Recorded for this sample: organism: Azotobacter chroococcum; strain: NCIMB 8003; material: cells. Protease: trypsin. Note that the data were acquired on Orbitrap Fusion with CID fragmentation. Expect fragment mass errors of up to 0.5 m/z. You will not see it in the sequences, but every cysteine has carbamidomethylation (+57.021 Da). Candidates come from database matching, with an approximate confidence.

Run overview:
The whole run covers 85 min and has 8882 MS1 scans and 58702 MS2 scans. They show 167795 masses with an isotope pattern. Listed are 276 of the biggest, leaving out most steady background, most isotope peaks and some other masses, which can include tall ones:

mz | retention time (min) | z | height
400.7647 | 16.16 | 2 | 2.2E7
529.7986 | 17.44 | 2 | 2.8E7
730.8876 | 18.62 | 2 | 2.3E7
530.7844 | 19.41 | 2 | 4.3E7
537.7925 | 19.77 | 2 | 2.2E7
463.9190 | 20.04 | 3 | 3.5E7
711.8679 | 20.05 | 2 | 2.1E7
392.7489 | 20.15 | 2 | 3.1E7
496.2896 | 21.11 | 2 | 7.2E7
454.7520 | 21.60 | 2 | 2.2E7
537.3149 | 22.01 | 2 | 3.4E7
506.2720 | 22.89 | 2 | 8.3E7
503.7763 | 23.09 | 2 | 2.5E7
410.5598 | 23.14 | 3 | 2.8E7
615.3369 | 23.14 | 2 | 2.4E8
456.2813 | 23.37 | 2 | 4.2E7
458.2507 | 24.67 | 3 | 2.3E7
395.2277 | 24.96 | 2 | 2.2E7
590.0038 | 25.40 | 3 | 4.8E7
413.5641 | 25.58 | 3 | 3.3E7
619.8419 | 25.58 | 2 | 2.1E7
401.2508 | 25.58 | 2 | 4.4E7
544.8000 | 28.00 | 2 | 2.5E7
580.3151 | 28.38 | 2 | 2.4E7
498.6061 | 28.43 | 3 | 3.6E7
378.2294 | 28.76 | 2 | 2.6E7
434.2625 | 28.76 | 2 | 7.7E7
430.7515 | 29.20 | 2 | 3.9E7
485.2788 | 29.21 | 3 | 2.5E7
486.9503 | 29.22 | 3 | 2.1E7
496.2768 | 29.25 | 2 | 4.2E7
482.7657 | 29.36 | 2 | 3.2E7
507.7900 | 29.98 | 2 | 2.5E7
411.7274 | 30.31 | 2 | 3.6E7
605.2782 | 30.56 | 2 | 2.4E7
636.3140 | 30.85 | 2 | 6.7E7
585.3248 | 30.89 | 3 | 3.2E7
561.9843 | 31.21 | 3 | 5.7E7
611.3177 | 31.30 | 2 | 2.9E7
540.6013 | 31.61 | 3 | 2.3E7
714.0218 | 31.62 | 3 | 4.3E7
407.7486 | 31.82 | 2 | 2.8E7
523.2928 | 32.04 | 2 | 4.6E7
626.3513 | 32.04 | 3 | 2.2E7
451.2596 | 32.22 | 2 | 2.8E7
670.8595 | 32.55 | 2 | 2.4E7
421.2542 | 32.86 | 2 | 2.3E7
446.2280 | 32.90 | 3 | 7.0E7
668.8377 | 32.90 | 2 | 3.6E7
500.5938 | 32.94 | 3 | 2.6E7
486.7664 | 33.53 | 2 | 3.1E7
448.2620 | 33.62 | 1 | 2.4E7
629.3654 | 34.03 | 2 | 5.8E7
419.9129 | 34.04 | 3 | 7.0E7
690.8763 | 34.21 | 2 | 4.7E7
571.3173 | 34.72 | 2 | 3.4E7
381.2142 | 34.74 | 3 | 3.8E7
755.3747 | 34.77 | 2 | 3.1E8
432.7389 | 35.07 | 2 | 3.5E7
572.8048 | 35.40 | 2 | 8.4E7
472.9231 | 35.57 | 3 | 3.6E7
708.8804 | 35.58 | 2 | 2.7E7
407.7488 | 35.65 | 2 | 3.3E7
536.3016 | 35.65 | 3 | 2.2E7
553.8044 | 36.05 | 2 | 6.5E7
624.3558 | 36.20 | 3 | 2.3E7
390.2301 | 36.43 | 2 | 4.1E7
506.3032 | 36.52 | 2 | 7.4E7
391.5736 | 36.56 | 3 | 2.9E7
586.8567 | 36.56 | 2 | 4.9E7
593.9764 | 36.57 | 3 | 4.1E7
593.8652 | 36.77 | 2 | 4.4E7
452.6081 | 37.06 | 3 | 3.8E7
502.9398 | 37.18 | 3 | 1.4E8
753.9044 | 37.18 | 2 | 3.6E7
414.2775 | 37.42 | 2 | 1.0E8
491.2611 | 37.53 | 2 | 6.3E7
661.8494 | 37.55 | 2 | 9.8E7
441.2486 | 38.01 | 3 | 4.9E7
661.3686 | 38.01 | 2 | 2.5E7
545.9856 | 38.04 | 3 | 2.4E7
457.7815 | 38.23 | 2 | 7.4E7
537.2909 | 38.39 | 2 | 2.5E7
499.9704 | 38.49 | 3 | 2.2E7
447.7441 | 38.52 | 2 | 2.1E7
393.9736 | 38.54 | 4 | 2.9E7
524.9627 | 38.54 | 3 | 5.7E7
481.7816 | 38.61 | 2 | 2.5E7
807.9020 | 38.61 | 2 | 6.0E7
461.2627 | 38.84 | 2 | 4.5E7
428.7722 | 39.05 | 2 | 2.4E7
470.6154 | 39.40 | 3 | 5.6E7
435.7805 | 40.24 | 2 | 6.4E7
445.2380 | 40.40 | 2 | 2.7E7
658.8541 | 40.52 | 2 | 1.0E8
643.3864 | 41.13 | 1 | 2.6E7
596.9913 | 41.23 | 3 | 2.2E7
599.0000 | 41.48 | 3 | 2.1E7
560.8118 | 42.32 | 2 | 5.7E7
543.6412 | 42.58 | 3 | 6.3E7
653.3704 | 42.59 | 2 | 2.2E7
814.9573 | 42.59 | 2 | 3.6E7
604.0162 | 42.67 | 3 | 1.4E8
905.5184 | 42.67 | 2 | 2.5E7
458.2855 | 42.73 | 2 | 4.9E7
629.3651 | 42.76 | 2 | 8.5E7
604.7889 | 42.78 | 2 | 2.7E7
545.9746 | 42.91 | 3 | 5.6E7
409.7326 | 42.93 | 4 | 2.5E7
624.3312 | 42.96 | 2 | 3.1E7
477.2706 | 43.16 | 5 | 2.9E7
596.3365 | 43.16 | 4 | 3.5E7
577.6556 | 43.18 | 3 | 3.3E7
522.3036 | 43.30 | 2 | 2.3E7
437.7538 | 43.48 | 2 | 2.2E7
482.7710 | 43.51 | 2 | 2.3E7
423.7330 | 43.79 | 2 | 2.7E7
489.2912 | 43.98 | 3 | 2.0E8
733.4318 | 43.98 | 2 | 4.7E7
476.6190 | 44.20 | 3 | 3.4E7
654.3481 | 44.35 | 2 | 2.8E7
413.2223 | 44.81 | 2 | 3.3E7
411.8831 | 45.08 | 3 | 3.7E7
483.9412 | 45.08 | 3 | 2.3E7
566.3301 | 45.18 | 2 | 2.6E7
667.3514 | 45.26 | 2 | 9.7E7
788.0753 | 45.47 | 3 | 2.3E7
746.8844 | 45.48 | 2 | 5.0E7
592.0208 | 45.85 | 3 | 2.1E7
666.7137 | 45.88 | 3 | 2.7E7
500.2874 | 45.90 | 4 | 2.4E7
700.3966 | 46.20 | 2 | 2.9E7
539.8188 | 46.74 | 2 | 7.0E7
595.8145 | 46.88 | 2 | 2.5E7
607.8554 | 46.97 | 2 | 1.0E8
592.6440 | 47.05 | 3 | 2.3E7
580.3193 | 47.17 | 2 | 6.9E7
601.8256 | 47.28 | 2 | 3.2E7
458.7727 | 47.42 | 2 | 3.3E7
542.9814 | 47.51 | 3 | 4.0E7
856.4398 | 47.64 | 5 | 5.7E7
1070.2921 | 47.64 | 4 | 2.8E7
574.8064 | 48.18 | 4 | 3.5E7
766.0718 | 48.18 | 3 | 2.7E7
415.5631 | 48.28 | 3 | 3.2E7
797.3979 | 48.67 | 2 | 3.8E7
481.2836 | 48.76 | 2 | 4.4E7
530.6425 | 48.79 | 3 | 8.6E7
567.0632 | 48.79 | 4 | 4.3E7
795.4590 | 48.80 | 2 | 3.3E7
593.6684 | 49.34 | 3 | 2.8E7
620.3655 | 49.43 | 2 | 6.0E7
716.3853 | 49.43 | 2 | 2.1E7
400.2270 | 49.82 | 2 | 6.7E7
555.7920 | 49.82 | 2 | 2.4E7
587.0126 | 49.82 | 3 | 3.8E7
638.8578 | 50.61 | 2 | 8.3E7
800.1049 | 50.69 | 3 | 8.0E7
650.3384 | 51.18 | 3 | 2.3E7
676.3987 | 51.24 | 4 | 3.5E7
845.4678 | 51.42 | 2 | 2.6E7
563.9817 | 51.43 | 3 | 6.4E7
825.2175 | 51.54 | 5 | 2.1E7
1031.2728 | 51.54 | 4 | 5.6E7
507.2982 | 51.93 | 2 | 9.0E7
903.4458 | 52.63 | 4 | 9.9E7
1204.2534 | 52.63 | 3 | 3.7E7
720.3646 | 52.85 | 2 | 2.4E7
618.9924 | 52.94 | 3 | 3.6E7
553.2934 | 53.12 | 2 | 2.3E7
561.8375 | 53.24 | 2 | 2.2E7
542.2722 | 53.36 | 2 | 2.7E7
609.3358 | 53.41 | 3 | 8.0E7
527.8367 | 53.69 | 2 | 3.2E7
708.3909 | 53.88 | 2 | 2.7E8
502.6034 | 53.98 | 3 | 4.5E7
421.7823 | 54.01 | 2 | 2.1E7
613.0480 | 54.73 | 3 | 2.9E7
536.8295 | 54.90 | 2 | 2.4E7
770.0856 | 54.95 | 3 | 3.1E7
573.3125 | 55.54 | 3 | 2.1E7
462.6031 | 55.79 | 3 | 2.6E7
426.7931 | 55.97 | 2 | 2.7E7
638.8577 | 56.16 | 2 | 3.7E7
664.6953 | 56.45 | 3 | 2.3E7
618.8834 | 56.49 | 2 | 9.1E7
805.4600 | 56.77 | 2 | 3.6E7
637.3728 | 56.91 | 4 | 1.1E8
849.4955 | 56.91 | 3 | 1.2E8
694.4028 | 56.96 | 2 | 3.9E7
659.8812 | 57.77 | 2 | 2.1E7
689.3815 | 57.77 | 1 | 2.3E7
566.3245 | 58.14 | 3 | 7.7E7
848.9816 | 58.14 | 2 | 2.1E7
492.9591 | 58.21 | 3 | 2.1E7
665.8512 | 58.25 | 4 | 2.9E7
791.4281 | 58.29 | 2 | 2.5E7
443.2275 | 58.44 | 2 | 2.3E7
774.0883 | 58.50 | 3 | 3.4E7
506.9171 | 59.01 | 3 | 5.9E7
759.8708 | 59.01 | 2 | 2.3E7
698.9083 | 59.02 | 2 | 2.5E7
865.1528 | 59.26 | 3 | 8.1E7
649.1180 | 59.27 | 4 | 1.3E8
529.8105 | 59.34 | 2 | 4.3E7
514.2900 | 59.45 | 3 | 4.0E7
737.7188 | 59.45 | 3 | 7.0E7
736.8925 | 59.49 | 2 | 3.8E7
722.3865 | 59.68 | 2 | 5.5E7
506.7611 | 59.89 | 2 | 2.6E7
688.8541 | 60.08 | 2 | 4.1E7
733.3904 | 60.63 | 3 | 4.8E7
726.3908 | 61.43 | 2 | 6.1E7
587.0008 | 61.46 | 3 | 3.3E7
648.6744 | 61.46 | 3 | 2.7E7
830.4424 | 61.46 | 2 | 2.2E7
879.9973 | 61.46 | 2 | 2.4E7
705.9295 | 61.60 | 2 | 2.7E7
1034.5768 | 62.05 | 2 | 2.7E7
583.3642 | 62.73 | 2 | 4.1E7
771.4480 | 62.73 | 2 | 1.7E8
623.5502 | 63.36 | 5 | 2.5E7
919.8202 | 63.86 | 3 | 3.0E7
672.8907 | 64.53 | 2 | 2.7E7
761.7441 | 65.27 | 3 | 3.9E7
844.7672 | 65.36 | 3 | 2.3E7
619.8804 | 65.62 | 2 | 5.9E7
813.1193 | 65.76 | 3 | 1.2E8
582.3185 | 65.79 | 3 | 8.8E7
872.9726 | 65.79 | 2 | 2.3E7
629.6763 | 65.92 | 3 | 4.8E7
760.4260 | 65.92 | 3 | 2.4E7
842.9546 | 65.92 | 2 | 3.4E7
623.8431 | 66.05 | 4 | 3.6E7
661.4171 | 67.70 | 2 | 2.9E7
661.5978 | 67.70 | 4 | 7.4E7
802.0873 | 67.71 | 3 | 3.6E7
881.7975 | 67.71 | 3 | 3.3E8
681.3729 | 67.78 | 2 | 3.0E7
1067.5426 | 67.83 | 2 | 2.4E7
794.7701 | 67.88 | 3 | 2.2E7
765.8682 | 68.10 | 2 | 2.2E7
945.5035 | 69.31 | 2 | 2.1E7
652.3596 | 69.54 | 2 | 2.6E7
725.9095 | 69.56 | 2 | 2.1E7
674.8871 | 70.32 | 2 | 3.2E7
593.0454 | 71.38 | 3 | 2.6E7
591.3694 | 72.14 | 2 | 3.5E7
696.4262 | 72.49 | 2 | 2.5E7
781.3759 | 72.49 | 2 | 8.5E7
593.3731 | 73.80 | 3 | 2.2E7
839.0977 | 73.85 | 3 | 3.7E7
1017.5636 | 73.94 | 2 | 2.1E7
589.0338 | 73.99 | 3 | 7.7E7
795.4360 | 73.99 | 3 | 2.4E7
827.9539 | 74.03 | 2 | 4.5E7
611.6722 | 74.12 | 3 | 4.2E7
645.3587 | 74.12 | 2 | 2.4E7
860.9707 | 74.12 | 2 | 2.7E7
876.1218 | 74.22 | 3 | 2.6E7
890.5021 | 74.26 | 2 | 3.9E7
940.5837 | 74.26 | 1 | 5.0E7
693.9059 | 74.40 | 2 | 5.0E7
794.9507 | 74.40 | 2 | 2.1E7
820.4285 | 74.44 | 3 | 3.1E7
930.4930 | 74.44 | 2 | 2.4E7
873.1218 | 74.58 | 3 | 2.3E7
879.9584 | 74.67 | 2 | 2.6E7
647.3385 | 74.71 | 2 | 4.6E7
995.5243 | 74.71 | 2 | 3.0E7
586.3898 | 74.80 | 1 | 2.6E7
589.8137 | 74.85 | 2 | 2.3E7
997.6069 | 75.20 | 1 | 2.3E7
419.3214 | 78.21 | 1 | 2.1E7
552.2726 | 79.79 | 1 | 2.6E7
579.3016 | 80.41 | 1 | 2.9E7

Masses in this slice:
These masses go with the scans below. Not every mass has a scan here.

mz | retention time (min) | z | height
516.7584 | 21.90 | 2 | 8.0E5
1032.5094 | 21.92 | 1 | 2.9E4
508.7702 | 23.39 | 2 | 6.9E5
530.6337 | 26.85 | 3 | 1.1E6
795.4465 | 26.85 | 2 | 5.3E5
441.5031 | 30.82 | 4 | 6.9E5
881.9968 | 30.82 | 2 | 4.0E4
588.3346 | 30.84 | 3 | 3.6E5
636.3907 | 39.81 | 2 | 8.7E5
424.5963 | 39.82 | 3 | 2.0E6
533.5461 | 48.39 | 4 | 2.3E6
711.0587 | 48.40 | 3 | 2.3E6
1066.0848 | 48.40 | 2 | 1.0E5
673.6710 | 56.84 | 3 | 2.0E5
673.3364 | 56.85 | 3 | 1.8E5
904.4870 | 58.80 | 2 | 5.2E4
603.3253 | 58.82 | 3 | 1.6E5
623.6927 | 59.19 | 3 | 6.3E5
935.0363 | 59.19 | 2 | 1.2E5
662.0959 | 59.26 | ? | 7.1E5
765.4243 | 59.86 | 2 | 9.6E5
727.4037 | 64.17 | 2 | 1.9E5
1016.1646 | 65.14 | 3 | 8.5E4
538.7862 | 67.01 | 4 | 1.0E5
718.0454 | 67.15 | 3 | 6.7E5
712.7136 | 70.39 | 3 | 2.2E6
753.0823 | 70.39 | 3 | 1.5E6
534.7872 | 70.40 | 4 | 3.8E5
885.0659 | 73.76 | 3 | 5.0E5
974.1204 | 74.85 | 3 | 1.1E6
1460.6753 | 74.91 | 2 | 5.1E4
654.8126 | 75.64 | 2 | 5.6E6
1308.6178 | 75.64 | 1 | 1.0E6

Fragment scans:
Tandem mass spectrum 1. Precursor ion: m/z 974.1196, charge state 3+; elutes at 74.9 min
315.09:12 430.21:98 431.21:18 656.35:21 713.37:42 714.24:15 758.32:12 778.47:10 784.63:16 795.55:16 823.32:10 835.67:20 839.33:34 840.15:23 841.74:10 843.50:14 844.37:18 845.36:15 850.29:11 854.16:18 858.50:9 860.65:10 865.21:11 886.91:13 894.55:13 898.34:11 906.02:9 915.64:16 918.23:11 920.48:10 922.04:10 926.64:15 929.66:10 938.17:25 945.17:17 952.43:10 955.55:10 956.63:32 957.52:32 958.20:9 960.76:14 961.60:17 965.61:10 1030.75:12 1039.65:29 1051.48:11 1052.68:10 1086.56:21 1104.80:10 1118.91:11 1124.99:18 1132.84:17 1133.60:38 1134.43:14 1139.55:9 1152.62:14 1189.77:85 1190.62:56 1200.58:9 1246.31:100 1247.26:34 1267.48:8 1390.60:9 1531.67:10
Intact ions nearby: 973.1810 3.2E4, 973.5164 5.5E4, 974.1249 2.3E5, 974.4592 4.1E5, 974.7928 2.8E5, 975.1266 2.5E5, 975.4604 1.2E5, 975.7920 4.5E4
Possible peptides:
  QGSGNFGFNAATDTYGDMIEMGILDPAK - 0.90
Fragment matches: y3 = 315.09, y4 = 430.21, y6 = 656.35, y7 = 713.37, y8 = 844.37, y10 = 1086.56, b11 = 1051.48, b12 = 1152.62, b13 = 1267.48, b15 = 1531.67, b22²⁺ = 1132.84, b23²⁺ = 1189.77, b24²⁺ = 1246.31, y11-NH3 = 1200.58, b17-H2O²⁺ = 843.50, b19-H2O²⁺ = 965.61, a10 = 952.43, y4 13C = 431.21, y7 13C = 714.24

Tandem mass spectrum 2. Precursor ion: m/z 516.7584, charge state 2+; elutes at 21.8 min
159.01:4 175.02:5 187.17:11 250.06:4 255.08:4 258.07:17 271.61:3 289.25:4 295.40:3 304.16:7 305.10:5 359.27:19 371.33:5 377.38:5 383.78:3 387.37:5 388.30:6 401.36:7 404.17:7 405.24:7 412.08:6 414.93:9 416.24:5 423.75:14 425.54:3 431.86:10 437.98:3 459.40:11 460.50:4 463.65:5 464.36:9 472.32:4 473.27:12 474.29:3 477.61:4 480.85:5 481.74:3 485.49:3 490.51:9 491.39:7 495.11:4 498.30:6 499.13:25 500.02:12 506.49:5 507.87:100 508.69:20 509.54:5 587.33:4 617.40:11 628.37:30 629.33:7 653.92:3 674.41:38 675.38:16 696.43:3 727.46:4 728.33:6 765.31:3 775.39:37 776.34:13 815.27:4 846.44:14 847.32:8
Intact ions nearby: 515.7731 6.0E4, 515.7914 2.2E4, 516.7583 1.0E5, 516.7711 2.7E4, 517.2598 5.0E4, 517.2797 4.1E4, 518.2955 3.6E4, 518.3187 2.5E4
Possible peptides:
  DAATGNVDAAK - 0.99
Fragment matches: y3 = 289.25, y4 = 404.17, y6 = 617.40, y7 = 674.41, y8 = 775.39, y9 = 846.44, y9²⁺ = 423.75, y10²⁺ = 459.40, b2 = 187.17, b3 = 258.07, b4 = 359.27, b5 = 416.24, b9 = 815.27, y9-H2O²⁺ = 414.93, b8-NH3 = 727.46, precursor-H2O²⁺ = 507.87, y7 13C = 675.38, y8 13C = 776.34, y9 13C = 847.32

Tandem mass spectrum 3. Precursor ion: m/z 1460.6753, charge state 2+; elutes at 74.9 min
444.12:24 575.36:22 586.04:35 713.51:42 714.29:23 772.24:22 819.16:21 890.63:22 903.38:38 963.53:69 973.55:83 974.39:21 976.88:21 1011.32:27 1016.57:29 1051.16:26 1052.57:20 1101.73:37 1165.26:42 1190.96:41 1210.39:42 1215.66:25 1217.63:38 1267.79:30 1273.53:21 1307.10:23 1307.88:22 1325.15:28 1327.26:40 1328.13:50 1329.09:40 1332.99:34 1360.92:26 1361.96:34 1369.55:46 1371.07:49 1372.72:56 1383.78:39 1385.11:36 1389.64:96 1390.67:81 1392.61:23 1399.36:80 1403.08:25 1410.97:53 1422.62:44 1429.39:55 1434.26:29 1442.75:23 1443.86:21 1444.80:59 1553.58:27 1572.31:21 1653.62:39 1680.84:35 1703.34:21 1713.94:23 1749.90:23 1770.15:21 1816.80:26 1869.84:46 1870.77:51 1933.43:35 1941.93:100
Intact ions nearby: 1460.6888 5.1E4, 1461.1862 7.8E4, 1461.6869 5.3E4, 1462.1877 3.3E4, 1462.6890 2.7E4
Possible peptides:
  QGSGNFGFNAATDTYGDMIEMGILDPAK - 0.90
Fragment matches: y7 = 713.51, y9 = 973.55, y11 = 1217.63, y13 = 1389.64, y15 = 1653.62, y17 = 1869.84, b5 = 444.12, b18-H2O = 1816.80, y9 13C = 974.39, y13 13C = 1390.67, y17 13C = 1870.77

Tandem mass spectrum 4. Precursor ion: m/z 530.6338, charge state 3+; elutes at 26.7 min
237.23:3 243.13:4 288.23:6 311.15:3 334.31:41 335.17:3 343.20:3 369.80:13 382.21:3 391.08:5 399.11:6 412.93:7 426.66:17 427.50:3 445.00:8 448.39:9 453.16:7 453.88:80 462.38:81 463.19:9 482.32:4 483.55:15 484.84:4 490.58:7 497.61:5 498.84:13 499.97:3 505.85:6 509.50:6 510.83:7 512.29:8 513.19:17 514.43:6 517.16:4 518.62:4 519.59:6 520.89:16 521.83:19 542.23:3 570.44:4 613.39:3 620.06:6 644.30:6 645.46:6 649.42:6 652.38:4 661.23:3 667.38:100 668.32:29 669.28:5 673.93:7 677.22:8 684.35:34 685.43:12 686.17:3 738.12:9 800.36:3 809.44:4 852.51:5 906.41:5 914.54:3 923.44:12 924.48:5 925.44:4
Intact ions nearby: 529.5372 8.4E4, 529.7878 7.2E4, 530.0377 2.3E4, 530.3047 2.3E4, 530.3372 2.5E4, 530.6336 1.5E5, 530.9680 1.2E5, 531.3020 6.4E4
Possible peptides:
  VNKAEAAPAAPSPAAPK - 0.99
Fragment matches: y6 = 570.44, y7 = 667.38, y7²⁺ = 334.31, y8²⁺ = 369.80, y9 = 809.44, y10²⁺ = 453.88, b5 = 542.23, b6 = 613.39, b7 = 684.35, b9 = 852.51, b9²⁺ = 426.66, b10 = 923.44, b10²⁺ = 462.38, b11²⁺ = 510.83, b15²⁺ = 673.93, y10-H2O²⁺ = 445.00, y7 13C = 668.32, b7 13C = 685.43, b10 13C = 924.48

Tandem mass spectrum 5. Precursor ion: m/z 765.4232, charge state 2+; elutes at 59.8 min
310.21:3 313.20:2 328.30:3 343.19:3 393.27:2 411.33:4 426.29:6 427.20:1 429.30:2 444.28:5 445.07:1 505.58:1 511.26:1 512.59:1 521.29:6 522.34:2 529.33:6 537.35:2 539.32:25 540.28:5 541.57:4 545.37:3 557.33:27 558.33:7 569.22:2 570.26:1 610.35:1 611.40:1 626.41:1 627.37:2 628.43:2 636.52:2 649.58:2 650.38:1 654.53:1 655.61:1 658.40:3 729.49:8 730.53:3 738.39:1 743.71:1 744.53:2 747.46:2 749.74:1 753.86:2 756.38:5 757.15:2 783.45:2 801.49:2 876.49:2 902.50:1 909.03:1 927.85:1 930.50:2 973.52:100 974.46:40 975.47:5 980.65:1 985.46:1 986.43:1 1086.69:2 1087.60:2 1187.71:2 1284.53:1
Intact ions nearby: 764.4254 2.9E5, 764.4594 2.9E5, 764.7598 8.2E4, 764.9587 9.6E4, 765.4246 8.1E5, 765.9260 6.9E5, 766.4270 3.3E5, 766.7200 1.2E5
Possible peptides:
  ITQTLPFPSPSDVK - 0.99
Fragment matches: y5 = 545.37, y7 = 729.49, y9 = 973.52, y10 = 1086.69, y12²⁺ = 658.40, b4 = 444.28, b5 = 557.33, b7 = 801.49, b4-H2O = 426.29, b5-H2O = 539.32, b7-H2O = 783.45, a5 = 529.33, precursor-H2O²⁺ = 756.38, b5 13C = 558.33, y7 13C = 730.53, y9 13C = 974.46

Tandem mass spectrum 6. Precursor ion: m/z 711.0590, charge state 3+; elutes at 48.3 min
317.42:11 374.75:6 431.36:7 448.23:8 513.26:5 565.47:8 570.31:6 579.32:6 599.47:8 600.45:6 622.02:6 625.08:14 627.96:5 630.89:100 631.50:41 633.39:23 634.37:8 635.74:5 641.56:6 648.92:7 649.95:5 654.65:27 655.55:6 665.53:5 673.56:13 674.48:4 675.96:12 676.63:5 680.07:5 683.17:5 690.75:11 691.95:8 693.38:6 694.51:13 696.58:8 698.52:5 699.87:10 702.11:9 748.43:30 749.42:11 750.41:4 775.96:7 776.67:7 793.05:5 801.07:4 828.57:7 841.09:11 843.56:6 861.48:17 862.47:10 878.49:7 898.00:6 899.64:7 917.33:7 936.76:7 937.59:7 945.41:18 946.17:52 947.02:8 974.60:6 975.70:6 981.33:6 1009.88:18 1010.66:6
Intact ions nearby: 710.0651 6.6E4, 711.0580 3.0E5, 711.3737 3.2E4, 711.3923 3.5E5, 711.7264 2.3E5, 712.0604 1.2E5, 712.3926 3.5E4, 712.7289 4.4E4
Possible peptides:
  LGAPIEQREYLIDGKLCR - 0.99
Fragment matches: y3 = 448.23, y5 = 633.39, y5²⁺ = 317.42, y6 = 748.43, y7 = 861.48, y8 = 974.60, y12²⁺ = 775.96, y15²⁺ = 945.41, y15³⁺ = 630.89, y16³⁺ = 654.65, y17²⁺ = 1009.88, y17³⁺ = 673.56, b10²⁺ = 579.32, y5 13C = 634.37, y6 13C = 749.42, y7 13C = 862.47

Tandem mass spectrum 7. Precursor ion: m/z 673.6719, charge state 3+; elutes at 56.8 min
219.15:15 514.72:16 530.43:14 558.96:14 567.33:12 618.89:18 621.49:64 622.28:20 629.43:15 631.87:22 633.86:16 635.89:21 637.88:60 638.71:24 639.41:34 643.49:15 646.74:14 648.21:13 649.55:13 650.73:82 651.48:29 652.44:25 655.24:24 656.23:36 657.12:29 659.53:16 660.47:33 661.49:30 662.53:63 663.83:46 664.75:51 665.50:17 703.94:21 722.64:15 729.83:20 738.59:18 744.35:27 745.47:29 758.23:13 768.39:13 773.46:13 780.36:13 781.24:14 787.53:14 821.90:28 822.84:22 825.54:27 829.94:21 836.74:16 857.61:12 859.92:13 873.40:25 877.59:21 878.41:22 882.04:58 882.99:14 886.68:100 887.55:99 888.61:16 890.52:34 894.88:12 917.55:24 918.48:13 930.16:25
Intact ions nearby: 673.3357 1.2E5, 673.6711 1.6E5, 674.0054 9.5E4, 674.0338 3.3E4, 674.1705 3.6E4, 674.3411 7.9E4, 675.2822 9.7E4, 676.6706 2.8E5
Possible peptides:
  FVEGESHMPFIDTVQGPK at M+1 - 0.99
Fragment matches: y6 = 629.43, y7 = 744.35, y8 = 857.61, y15²⁺ = 821.90, y16²⁺ = 886.68, b8 = 917.55, b11²⁺ = 637.88, b7-H2O = 768.39, a2 = 219.15, b8 13C = 918.48

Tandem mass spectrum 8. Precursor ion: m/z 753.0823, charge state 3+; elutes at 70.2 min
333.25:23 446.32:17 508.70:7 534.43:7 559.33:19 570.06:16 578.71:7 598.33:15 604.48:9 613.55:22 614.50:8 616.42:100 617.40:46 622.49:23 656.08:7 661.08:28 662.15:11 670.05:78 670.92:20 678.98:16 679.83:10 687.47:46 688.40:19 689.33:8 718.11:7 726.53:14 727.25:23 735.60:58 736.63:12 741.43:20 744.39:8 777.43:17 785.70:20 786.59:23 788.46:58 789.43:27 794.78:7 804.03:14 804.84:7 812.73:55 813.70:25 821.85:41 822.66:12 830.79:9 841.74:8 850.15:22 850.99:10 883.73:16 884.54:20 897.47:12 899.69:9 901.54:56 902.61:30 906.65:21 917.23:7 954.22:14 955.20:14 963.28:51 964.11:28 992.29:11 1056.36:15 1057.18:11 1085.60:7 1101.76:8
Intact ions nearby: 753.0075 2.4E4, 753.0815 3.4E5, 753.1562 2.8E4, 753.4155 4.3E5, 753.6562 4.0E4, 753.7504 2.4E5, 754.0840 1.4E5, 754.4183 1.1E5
Possible peptides:
  RVDNLPSDSTASILTAGLLGEK - 0.99
Fragment matches: y3 = 333.25, y4 = 446.32, y5 = 559.33, y6 = 616.42, y7 = 687.47, y8 = 788.46, y9 = 901.54, y11 = 1101.76, y17²⁺ = 830.79, b5 = 598.33, b8 = 897.47, b10 = 1085.60, b12²⁺ = 622.49, b13²⁺ = 678.98, b14²⁺ = 735.60, b16²⁺ = 821.85, b17²⁺ = 850.15, b18²⁺ = 906.65, b19²⁺ = 963.28, b21²⁺ = 1056.36, y9-NH3 = 884.54, b13-H2O²⁺ = 670.05, b14-H2O²⁺ = 726.53, b19-H2O²⁺ = 954.22, y6 13C = 617.40, y7 13C = 688.40, y8 13C = 789.43, y9 13C = 902.61

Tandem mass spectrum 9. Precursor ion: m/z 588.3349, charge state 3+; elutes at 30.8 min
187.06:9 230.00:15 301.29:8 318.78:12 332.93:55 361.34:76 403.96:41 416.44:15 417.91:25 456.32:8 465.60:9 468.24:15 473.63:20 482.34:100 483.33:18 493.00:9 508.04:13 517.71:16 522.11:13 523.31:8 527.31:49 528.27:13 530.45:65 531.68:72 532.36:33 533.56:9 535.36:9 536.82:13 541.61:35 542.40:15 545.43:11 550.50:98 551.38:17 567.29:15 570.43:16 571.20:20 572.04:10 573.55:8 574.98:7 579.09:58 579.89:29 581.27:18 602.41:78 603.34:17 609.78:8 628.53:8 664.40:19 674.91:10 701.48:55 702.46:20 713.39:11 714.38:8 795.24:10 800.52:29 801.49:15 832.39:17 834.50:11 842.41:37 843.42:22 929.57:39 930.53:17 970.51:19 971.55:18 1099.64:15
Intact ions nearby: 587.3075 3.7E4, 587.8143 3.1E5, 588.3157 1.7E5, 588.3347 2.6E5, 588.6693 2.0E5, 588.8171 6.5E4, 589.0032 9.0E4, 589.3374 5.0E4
Possible peptides:
  RNNAAHGIEVVGEKLR - 0.99
Fragment matches: y3 = 416.44, y4 = 545.43, y5 = 602.41, y6 = 701.48, y7 = 800.52, y8 = 929.57, y8²⁺ = 465.60, y9²⁺ = 522.11, y10 = 1099.64, y10²⁺ = 550.50, b4 = 456.32, b5 = 527.31, b6 = 664.40, b6²⁺ = 332.93, b7²⁺ = 361.34, b8 = 834.50, b8²⁺ = 417.91, b9²⁺ = 482.34, b10²⁺ = 531.68, b11²⁺ = 581.27, b15²⁺ or y15-H2O²⁺ = 795.24, b5 13C = 528.27, y5 13C = 603.34, y6 13C = 702.46, y7 13C = 801.49, y8 13C = 930.53

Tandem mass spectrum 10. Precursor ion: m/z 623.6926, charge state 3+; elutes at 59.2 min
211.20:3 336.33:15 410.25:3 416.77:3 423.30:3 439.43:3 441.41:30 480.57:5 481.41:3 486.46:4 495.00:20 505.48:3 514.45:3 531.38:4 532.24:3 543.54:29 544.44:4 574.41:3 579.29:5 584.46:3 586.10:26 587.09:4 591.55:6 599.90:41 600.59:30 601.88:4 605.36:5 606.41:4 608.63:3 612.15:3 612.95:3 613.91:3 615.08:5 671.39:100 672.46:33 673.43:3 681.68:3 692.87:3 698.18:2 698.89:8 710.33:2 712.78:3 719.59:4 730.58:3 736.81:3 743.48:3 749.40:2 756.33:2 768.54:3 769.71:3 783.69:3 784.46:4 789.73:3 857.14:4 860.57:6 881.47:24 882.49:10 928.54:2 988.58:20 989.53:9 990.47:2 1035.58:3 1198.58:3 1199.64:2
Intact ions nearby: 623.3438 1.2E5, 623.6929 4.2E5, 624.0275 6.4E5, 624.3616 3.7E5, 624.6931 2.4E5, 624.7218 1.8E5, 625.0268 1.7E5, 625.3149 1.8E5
Possible peptides:
  VGFFKPIAQPLPVDQGR - 0.99
Fragment matches: y5 = 574.41, y6 = 671.39, y6²⁺ = 336.33, y7 = 784.46, y8 = 881.47, y8²⁺ = 441.41, y9²⁺ = 505.48, y14²⁺ = 783.69, y15²⁺ = 857.14, b5 = 579.29, b8 = 860.57, b9 = 988.58, b9²⁺ = 495.00, b10²⁺ = 543.54, b11²⁺ = 599.90, a4 = 423.30, y6 13C = 672.46, y8 13C = 882.49, b9 13C = 989.53

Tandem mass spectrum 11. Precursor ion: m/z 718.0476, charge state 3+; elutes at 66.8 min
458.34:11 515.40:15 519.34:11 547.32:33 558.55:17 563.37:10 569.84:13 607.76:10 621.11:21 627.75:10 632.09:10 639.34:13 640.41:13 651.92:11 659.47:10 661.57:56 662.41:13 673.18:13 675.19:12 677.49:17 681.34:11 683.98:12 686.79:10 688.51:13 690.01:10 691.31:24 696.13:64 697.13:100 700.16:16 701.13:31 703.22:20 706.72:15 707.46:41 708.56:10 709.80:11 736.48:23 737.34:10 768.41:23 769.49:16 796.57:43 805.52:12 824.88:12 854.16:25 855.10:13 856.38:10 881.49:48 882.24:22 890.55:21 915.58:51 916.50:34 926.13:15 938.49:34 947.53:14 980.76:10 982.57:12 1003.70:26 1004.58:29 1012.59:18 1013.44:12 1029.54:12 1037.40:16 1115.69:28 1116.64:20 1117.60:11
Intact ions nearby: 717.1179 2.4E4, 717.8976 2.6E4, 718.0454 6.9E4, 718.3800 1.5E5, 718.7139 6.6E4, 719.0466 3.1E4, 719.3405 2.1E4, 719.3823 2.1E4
Possible peptides:
  KAM[+15.9949]FQNMAVSLFEHELIK - 0.80
  KAMFQNM[+15.9949]AVSLFEHELIK - 0.20
Same sequence; the site is what is uncertain.
Fragment matches (top candidate): y6 = 768.41, y7 = 915.58, y9 = 1115.69, y9²⁺ = 558.55, y17²⁺ = 1012.59, b6 = 736.48, b8 = 938.49, b9²⁺ = 519.34, b15²⁺ = 890.55, b15-H2O²⁺ = 881.49, b17²⁺ or y17-H2O²⁺ = 1003.70, b6 13C = 737.34, y7 13C = 916.50, y9 13C = 1116.64

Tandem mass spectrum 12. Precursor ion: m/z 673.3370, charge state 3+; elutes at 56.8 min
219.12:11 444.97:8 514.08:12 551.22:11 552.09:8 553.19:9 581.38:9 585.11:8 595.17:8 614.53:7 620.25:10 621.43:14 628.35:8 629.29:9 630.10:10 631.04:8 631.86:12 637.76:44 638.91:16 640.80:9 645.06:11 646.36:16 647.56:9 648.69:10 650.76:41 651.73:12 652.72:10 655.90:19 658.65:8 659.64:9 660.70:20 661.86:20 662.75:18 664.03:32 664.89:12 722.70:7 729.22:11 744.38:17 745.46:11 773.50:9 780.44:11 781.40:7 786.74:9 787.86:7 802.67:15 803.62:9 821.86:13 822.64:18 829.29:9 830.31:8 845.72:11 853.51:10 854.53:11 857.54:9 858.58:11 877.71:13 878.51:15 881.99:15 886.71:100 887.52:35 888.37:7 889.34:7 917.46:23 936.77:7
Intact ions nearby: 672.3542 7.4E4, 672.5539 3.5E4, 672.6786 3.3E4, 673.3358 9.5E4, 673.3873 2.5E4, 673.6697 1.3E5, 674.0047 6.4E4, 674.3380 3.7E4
Possible peptides:
  FVEGESHMPFIDTVQGPK - 0.99
Fragment matches: y6 = 629.29, y7 = 744.38, y8 = 857.54, y10²⁺ = 551.22, y13²⁺ = 729.22, y15²⁺ = 821.86, y16²⁺ = 886.71, b8 = 917.46, b10²⁺ = 581.38, b11²⁺ = 637.76, b17²⁺ = 936.77, a2 = 219.12, a8 = 889.34

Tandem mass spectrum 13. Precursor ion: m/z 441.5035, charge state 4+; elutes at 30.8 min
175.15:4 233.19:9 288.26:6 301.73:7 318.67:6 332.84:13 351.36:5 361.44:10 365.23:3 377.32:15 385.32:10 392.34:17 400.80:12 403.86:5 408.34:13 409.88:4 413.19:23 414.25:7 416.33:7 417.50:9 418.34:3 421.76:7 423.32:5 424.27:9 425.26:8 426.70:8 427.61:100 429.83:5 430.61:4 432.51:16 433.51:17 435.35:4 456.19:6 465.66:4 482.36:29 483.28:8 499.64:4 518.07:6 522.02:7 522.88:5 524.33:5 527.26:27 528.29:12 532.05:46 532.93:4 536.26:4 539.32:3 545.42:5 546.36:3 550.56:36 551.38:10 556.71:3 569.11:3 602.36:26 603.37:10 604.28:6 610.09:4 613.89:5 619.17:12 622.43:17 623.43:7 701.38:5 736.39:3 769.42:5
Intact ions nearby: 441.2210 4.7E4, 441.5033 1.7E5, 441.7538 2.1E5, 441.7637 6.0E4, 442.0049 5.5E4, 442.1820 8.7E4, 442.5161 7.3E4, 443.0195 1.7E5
Same neutral mass as scan 9, in a different charge state and at about the same time. The peaks in common include scan 9's b9²⁺, b10²⁺, y3, y4, y5, y6, y9²⁺ and y10²⁺.
Possible peptides:
  RNNAAHGIEVVGEKLR - 0.99
Fragment matches: y1 = 175.15, y2 = 288.26, y3 = 416.33, y4 = 545.42, y5 = 602.36, y6 = 701.38, y7²⁺ = 400.80, y9²⁺ = 522.02, y10²⁺ = 550.56, y11²⁺ = 619.17, y11³⁺ = 413.19, b3 = 385.32, b4 = 456.19, b5 = 527.26, b6²⁺ = 332.84, b9²⁺ = 482.36, b10²⁺ = 532.05, b7²⁺ or y10-H2O³⁺ = 361.44, b5 13C = 528.29, y5 13C = 603.37

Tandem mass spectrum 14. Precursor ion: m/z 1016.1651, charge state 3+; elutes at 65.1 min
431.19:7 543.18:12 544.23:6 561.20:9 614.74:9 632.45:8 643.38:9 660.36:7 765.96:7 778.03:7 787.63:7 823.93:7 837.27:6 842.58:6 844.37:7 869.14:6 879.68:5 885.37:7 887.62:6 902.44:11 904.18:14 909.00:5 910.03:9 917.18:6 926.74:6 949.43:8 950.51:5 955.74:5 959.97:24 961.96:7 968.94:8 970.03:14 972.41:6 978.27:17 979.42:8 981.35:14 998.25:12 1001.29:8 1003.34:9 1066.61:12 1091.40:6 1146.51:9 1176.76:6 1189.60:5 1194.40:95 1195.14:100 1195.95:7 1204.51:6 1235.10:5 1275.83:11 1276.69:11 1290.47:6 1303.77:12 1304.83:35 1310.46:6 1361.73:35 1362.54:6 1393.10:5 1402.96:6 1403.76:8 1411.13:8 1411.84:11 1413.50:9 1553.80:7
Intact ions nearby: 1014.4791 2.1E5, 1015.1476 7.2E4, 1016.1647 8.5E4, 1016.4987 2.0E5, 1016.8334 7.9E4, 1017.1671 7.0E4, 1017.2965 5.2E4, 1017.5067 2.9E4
Possible peptides:
  LLVNGYPTGVEVCDAMVHGGPYPATSDAR - 0.90
Fragment matches: y11 = 1091.40, y12²⁺ = 614.74, y20²⁺ = 1066.61, y23²⁺ = 1194.40, y24²⁺ = 1275.83, y27²⁺ = 1411.13, b6 = 660.36, b17²⁺ = 910.03, y4-NH3 = 431.19, b6-NH3 = 643.38, b19-H2O²⁺ = 998.25

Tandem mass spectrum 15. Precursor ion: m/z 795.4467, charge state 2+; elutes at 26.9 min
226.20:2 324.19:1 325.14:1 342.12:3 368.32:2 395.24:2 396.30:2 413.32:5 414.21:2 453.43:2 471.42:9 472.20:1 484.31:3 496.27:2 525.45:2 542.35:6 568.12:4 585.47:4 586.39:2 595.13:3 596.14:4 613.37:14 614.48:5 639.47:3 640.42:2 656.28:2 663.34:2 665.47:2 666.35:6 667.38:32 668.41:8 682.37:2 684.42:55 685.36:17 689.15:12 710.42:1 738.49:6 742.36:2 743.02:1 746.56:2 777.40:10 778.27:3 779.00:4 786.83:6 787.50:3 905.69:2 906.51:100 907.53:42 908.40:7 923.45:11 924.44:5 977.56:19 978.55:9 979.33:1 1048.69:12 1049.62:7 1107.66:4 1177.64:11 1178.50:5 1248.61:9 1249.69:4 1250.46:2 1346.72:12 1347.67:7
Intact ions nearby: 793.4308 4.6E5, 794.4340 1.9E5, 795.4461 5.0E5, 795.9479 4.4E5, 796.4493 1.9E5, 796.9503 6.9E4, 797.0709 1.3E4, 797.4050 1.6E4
The same neutral mass as scan 4, in a different charge state and at about the same time. Shared peaks include scan 4's b5, b6, b7, b10 and y7.
Possible peptides:
  VNKAEAAPAAPSPAAPK - 0.99
Fragment matches: y7 = 667.38, y8 = 738.49, y10 = 906.51, y11 = 977.56, y12 = 1048.69, y13 = 1177.64, y14 = 1248.61, y15²⁺ = 689.15, b3 = 342.12, b4 = 413.32, b5 = 542.35, b6 = 613.37, b7 = 684.42, b10 = 923.45, b12 = 1107.66, b15 = 1346.72, y2-H2O = 226.20, b3-H2O = 324.19, b4-H2O = 395.24, b4-NH3 = 396.30, b7-H2O = 666.35, a6 = 585.47, b4 13C = 414.21, b6 13C = 614.48, y7 13C = 668.41, b7 13C = 685.36, y10 13C = 907.53, b10 13C = 924.44, y11 13C = 978.55, y12 13C = 1049.62, y13 13C = 1178.50, y14 13C = 1249.69, b15 13C = 1347.67

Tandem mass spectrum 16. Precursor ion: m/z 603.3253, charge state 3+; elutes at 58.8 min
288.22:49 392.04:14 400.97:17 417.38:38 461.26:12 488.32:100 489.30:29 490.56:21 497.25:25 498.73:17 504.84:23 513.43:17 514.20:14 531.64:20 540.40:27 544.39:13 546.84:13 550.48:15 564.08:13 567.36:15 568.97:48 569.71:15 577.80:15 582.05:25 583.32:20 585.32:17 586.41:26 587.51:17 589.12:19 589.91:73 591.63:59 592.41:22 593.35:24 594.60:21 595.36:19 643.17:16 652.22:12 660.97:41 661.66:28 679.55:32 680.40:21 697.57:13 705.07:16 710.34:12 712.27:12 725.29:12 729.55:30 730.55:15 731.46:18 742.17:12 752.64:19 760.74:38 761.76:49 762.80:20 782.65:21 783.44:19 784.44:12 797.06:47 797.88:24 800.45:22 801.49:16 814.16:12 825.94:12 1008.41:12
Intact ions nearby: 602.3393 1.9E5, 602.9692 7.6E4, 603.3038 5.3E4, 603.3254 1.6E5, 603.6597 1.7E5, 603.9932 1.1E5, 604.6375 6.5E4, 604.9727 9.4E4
Possible peptides:
  TGEYMQKGIAQLAELR - 0.99
Fragment matches: y3 = 417.38, y4 = 488.32, y6 = 729.55, y7 = 800.45, y12²⁺ = 679.55, b6 = 710.34, b9 = 1008.41, b9²⁺ = 504.84, b10²⁺ = 540.40, b12²⁺ = 660.97, y2 or b3 = 288.22, b14²⁺ or y13²⁺ = 760.74, y4 13C = 489.30, y6 13C = 730.55

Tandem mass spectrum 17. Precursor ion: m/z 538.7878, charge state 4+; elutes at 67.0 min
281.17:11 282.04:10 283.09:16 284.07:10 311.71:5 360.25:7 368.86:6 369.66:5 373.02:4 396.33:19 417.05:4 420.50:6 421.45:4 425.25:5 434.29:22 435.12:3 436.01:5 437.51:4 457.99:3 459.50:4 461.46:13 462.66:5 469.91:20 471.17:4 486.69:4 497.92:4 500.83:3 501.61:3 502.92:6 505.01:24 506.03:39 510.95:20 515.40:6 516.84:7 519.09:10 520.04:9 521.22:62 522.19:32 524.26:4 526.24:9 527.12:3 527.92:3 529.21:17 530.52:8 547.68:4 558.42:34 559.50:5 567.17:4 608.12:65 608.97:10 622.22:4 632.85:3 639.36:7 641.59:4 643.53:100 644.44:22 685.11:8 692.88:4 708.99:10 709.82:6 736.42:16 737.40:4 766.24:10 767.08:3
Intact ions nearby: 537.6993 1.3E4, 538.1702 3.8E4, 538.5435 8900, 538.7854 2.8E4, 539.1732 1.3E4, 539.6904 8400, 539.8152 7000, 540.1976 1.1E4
Possible peptides:
  KAM[+15.9949]FQNMAVSLFEHELIK - 0.95
Fragment matches: y5 = 639.36, y9²⁺ = 558.42, y10²⁺ = 608.12, y11²⁺ = 643.53, y12²⁺ = 708.99, y13²⁺ = 766.24, b6 = 736.42, b7²⁺ = 434.29, b8²⁺ = 469.91, b6 13C = 737.40

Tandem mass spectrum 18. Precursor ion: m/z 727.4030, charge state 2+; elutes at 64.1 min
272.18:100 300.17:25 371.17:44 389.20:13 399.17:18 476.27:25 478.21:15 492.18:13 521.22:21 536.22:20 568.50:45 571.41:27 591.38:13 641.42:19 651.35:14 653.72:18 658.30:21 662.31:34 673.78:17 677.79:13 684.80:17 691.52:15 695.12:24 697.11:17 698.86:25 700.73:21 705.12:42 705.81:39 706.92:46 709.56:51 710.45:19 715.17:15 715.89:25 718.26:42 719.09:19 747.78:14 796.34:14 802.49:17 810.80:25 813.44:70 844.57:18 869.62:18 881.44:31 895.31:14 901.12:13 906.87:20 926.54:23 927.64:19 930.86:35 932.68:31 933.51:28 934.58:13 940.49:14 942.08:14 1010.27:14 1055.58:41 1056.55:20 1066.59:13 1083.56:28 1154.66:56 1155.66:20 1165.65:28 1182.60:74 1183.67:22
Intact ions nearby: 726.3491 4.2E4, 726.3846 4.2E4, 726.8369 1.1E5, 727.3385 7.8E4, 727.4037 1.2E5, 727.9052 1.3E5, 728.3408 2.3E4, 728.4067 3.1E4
Possible peptides:
  WLVELNQEAVPR - 0.99
Fragment matches: y5 = 571.41, y7 = 813.44, y8 = 926.54, y9 = 1055.58, y10 = 1154.66, b2 = 300.17, b3 = 399.17, b5 = 641.42, b9 = 1083.56, b10 = 1182.60, b9-NH3 = 1066.59, b10-NH3 = 1165.65, y2 or a2 = 272.18, y3 or a3 = 371.17, precursor-H2O²⁺ = 718.26, y9 13C = 1056.55, y10 13C = 1155.66, b10 13C = 1183.67

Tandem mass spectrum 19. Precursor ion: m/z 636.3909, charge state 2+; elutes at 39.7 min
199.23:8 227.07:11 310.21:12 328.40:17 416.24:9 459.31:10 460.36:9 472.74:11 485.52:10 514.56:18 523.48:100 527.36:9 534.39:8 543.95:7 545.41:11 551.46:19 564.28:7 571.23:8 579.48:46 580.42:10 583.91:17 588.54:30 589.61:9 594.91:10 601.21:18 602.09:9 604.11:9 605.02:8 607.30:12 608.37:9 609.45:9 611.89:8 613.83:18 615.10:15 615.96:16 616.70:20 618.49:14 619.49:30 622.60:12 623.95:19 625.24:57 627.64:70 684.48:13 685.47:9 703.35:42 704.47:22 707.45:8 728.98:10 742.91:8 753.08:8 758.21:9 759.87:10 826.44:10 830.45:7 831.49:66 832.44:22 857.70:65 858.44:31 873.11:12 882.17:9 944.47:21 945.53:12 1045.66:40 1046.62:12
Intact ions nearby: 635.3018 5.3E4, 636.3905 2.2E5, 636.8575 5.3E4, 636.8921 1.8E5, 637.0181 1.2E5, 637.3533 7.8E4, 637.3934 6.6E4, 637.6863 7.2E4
Possible peptides:
  LITLKDEQLAK - 0.99
Fragment matches: y4 = 459.31, y5 = 588.54, y6 = 703.35, y7 = 831.49, y7²⁺ = 416.24, y8 = 944.47, y9 = 1045.66, y9²⁺ = 523.48, b2 = 227.07, b3 = 328.40, b6 = 684.48, b3-H2O = 310.21, b5-H2O = 551.46, a2 = 199.23, precursor-H2O²⁺ = 627.64, y5 13C = 589.61, y6 13C = 704.47, y7 13C = 832.44, y8 13C = 945.53, y9 13C = 1046.62

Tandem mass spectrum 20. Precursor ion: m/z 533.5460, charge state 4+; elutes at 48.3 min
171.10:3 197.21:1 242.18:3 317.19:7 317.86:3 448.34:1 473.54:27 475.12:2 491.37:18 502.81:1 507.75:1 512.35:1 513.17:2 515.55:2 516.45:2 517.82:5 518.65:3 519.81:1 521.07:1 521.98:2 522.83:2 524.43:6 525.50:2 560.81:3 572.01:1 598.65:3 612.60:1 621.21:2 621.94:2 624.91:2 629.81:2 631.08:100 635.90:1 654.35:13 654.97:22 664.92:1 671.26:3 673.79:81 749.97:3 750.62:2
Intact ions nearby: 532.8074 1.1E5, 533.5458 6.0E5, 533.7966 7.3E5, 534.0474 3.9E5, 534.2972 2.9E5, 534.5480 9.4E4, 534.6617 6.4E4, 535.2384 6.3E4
Same neutral mass as scan 6, at another charge and at about the same time. Shared peaks include that scan's y15³⁺, y16³⁺ and y17³⁺.
Possible peptides:
  LGAPIEQREYLIDGKLCR - 0.99
Fragment matches: y12³⁺ = 517.82, y15³⁺ = 631.08, y16³⁺ = 654.35, y17³⁺ = 673.79, b2 = 171.10, b3 = 242.18, b13²⁺ = 749.97

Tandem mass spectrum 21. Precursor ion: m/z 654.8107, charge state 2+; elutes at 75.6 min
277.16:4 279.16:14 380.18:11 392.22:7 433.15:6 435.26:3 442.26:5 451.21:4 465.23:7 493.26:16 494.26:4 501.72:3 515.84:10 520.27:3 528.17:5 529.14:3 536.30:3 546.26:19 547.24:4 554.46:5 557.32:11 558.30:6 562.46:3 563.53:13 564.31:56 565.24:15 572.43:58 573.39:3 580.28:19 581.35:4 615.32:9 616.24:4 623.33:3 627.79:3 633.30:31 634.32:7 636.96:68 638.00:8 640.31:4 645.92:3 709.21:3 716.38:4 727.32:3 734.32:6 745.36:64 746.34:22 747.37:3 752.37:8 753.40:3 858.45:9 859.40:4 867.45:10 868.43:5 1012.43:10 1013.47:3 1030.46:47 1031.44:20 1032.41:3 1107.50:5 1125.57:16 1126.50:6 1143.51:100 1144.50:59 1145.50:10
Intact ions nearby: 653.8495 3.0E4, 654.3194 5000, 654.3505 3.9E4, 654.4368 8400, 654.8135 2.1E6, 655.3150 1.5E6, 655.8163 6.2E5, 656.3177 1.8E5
Possible peptides:
  ESSFLSTDYIF - 0.99
Fragment matches: y2 = 279.16, y3 = 442.26, y4 = 557.32, y6 = 745.36, y7 = 858.45, b4 = 451.21, b5 = 564.31, b7 = 752.37, b8 = 867.45, b9 = 1030.46, b10 = 1143.51, y5-H2O = 640.31, y6-H2O = 727.32, b4-H2O = 433.15, b5-H2O = 546.26, b6-H2O = 633.30, b7-H2O = 734.32, b9-H2O = 1012.43, b10-H2O = 1125.57, a5 = 536.30, a6 = 623.33, precursor-H2O²⁺ = 645.92, b5-H2O 13C = 547.24, b5 13C = 565.24, b6-H2O 13C = 634.32, y6 13C = 746.34, b7 13C = 753.40, y7 13C = 859.40, b8 13C = 868.43, b9-H2O 13C = 1013.47, b9 13C = 1031.44, b10-H2O 13C = 1126.50, b10 13C = 1144.50

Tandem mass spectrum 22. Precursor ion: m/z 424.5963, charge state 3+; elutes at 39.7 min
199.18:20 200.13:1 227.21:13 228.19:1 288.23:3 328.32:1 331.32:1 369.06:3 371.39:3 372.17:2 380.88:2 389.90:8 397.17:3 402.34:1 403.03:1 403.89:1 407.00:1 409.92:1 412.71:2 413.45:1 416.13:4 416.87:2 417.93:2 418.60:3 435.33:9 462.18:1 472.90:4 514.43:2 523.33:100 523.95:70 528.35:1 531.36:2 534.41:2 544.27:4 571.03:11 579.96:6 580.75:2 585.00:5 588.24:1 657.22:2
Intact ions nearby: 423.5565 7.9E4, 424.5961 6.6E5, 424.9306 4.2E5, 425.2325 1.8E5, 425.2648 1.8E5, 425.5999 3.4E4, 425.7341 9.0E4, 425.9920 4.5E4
Possible peptides:
  LITLKDEQLAK - 0.99
Fragment matches: y8²⁺ = 472.90, y9²⁺ = 523.33, y10²⁺ = 579.96, b2 = 227.21, y10-H2O²⁺ = 571.03, a2 = 199.18

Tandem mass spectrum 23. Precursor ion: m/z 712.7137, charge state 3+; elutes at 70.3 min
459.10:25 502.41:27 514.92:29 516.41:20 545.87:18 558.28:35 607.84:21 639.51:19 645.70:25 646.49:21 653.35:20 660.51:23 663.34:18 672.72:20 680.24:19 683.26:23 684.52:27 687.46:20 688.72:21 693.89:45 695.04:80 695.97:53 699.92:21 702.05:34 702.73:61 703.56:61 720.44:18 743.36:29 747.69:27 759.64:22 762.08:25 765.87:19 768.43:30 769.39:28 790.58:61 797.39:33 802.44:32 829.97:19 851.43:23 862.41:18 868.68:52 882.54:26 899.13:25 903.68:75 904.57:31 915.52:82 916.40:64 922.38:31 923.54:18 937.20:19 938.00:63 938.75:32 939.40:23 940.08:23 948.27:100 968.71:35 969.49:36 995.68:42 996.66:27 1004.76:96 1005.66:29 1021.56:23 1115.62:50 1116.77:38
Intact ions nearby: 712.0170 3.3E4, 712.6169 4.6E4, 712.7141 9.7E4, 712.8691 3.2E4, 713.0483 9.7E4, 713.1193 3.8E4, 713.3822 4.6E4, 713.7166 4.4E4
Compared with scan 17, the neutral mass is about 16.00 Da lighter. Shared peaks include scan 17's y5, y9²⁺, y10²⁺ and y13²⁺. Moved by the same mass: that scan's b6 to 720.44.
Possible peptides:
  KAMFQNMAVSLFEHELIK - 0.99
Fragment matches: y4 = 502.41, y5 = 639.51, y6 = 768.43, y7 = 915.52, y8²⁺ = 514.92, y9 = 1115.62, y9²⁺ = 558.28, y10²⁺ = 607.84, y13²⁺ = 765.87, y14²⁺ = 829.97, y15²⁺ = 903.68, y17²⁺ = 1004.76, b6 = 720.44, b7 = 851.43, b8 = 922.38, b9 = 1021.56, b15²⁺ = 882.54, b17²⁺ = 995.68, b10-H2O²⁺ or b14³⁺ = 545.87, b8 13C = 923.54, y9 13C = 1116.77

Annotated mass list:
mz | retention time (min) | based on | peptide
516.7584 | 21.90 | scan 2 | DAATGNVDAAK
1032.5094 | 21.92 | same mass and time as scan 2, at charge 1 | DAATGNVDAAK
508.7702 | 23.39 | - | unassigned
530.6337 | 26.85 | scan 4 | VNKAEAAPAAPSPAAPK
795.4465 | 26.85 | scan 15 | VNKAEAAPAAPSPAAPK
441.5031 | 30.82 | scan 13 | RNNAAHGIEVVGEKLR
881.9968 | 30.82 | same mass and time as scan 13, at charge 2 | RNNAAHGIEVVGEKLR
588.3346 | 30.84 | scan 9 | RNNAAHGIEVVGEKLR
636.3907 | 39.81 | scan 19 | LITLKDEQLAK
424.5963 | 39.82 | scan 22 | LITLKDEQLAK
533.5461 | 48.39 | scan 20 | LGAPIEQREYLIDGKLCR
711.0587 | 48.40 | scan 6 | LGAPIEQREYLIDGKLCR
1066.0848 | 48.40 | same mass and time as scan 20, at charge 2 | LGAPIEQREYLIDGKLCR
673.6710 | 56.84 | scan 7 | FVEGESHMPFIDTVQGPK at M+1
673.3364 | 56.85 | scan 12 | FVEGESHMPFIDTVQGPK
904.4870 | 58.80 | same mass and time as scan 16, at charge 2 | TGEYMQKGIAQLAELR
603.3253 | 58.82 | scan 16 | TGEYMQKGIAQLAELR
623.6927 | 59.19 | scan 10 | VGFFKPIAQPLPVDQGR
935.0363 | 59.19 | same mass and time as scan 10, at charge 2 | VGFFKPIAQPLPVDQGR
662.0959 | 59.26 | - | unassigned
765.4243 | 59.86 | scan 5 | ITQTLPFPSPSDVK
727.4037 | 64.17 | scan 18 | WLVELNQEAVPR
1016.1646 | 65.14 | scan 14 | LLVNGYPTGVEVCDAMVHGGPYPATSDAR
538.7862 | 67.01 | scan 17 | KAM[+15.9949]FQNMAVSLFEHELIK
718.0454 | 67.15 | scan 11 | KAM[+15.9949]FQNMAVSLFEHELIK (site uncertain)
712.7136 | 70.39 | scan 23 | KAMFQNMAVSLFEHELIK
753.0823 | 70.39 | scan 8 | RVDNLPSDSTASILTAGLLGEK
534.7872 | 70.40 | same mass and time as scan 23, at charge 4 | KAMFQNMAVSLFEHELIK
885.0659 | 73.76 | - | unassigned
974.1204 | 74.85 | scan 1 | QGSGNFGFNAATDTYGDMIEMGILDPAK
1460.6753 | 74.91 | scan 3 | QGSGNFGFNAATDTYGDMIEMGILDPAK
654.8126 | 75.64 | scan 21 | ESSFLSTDYIF
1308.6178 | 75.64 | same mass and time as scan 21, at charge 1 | ESSFLSTDYIF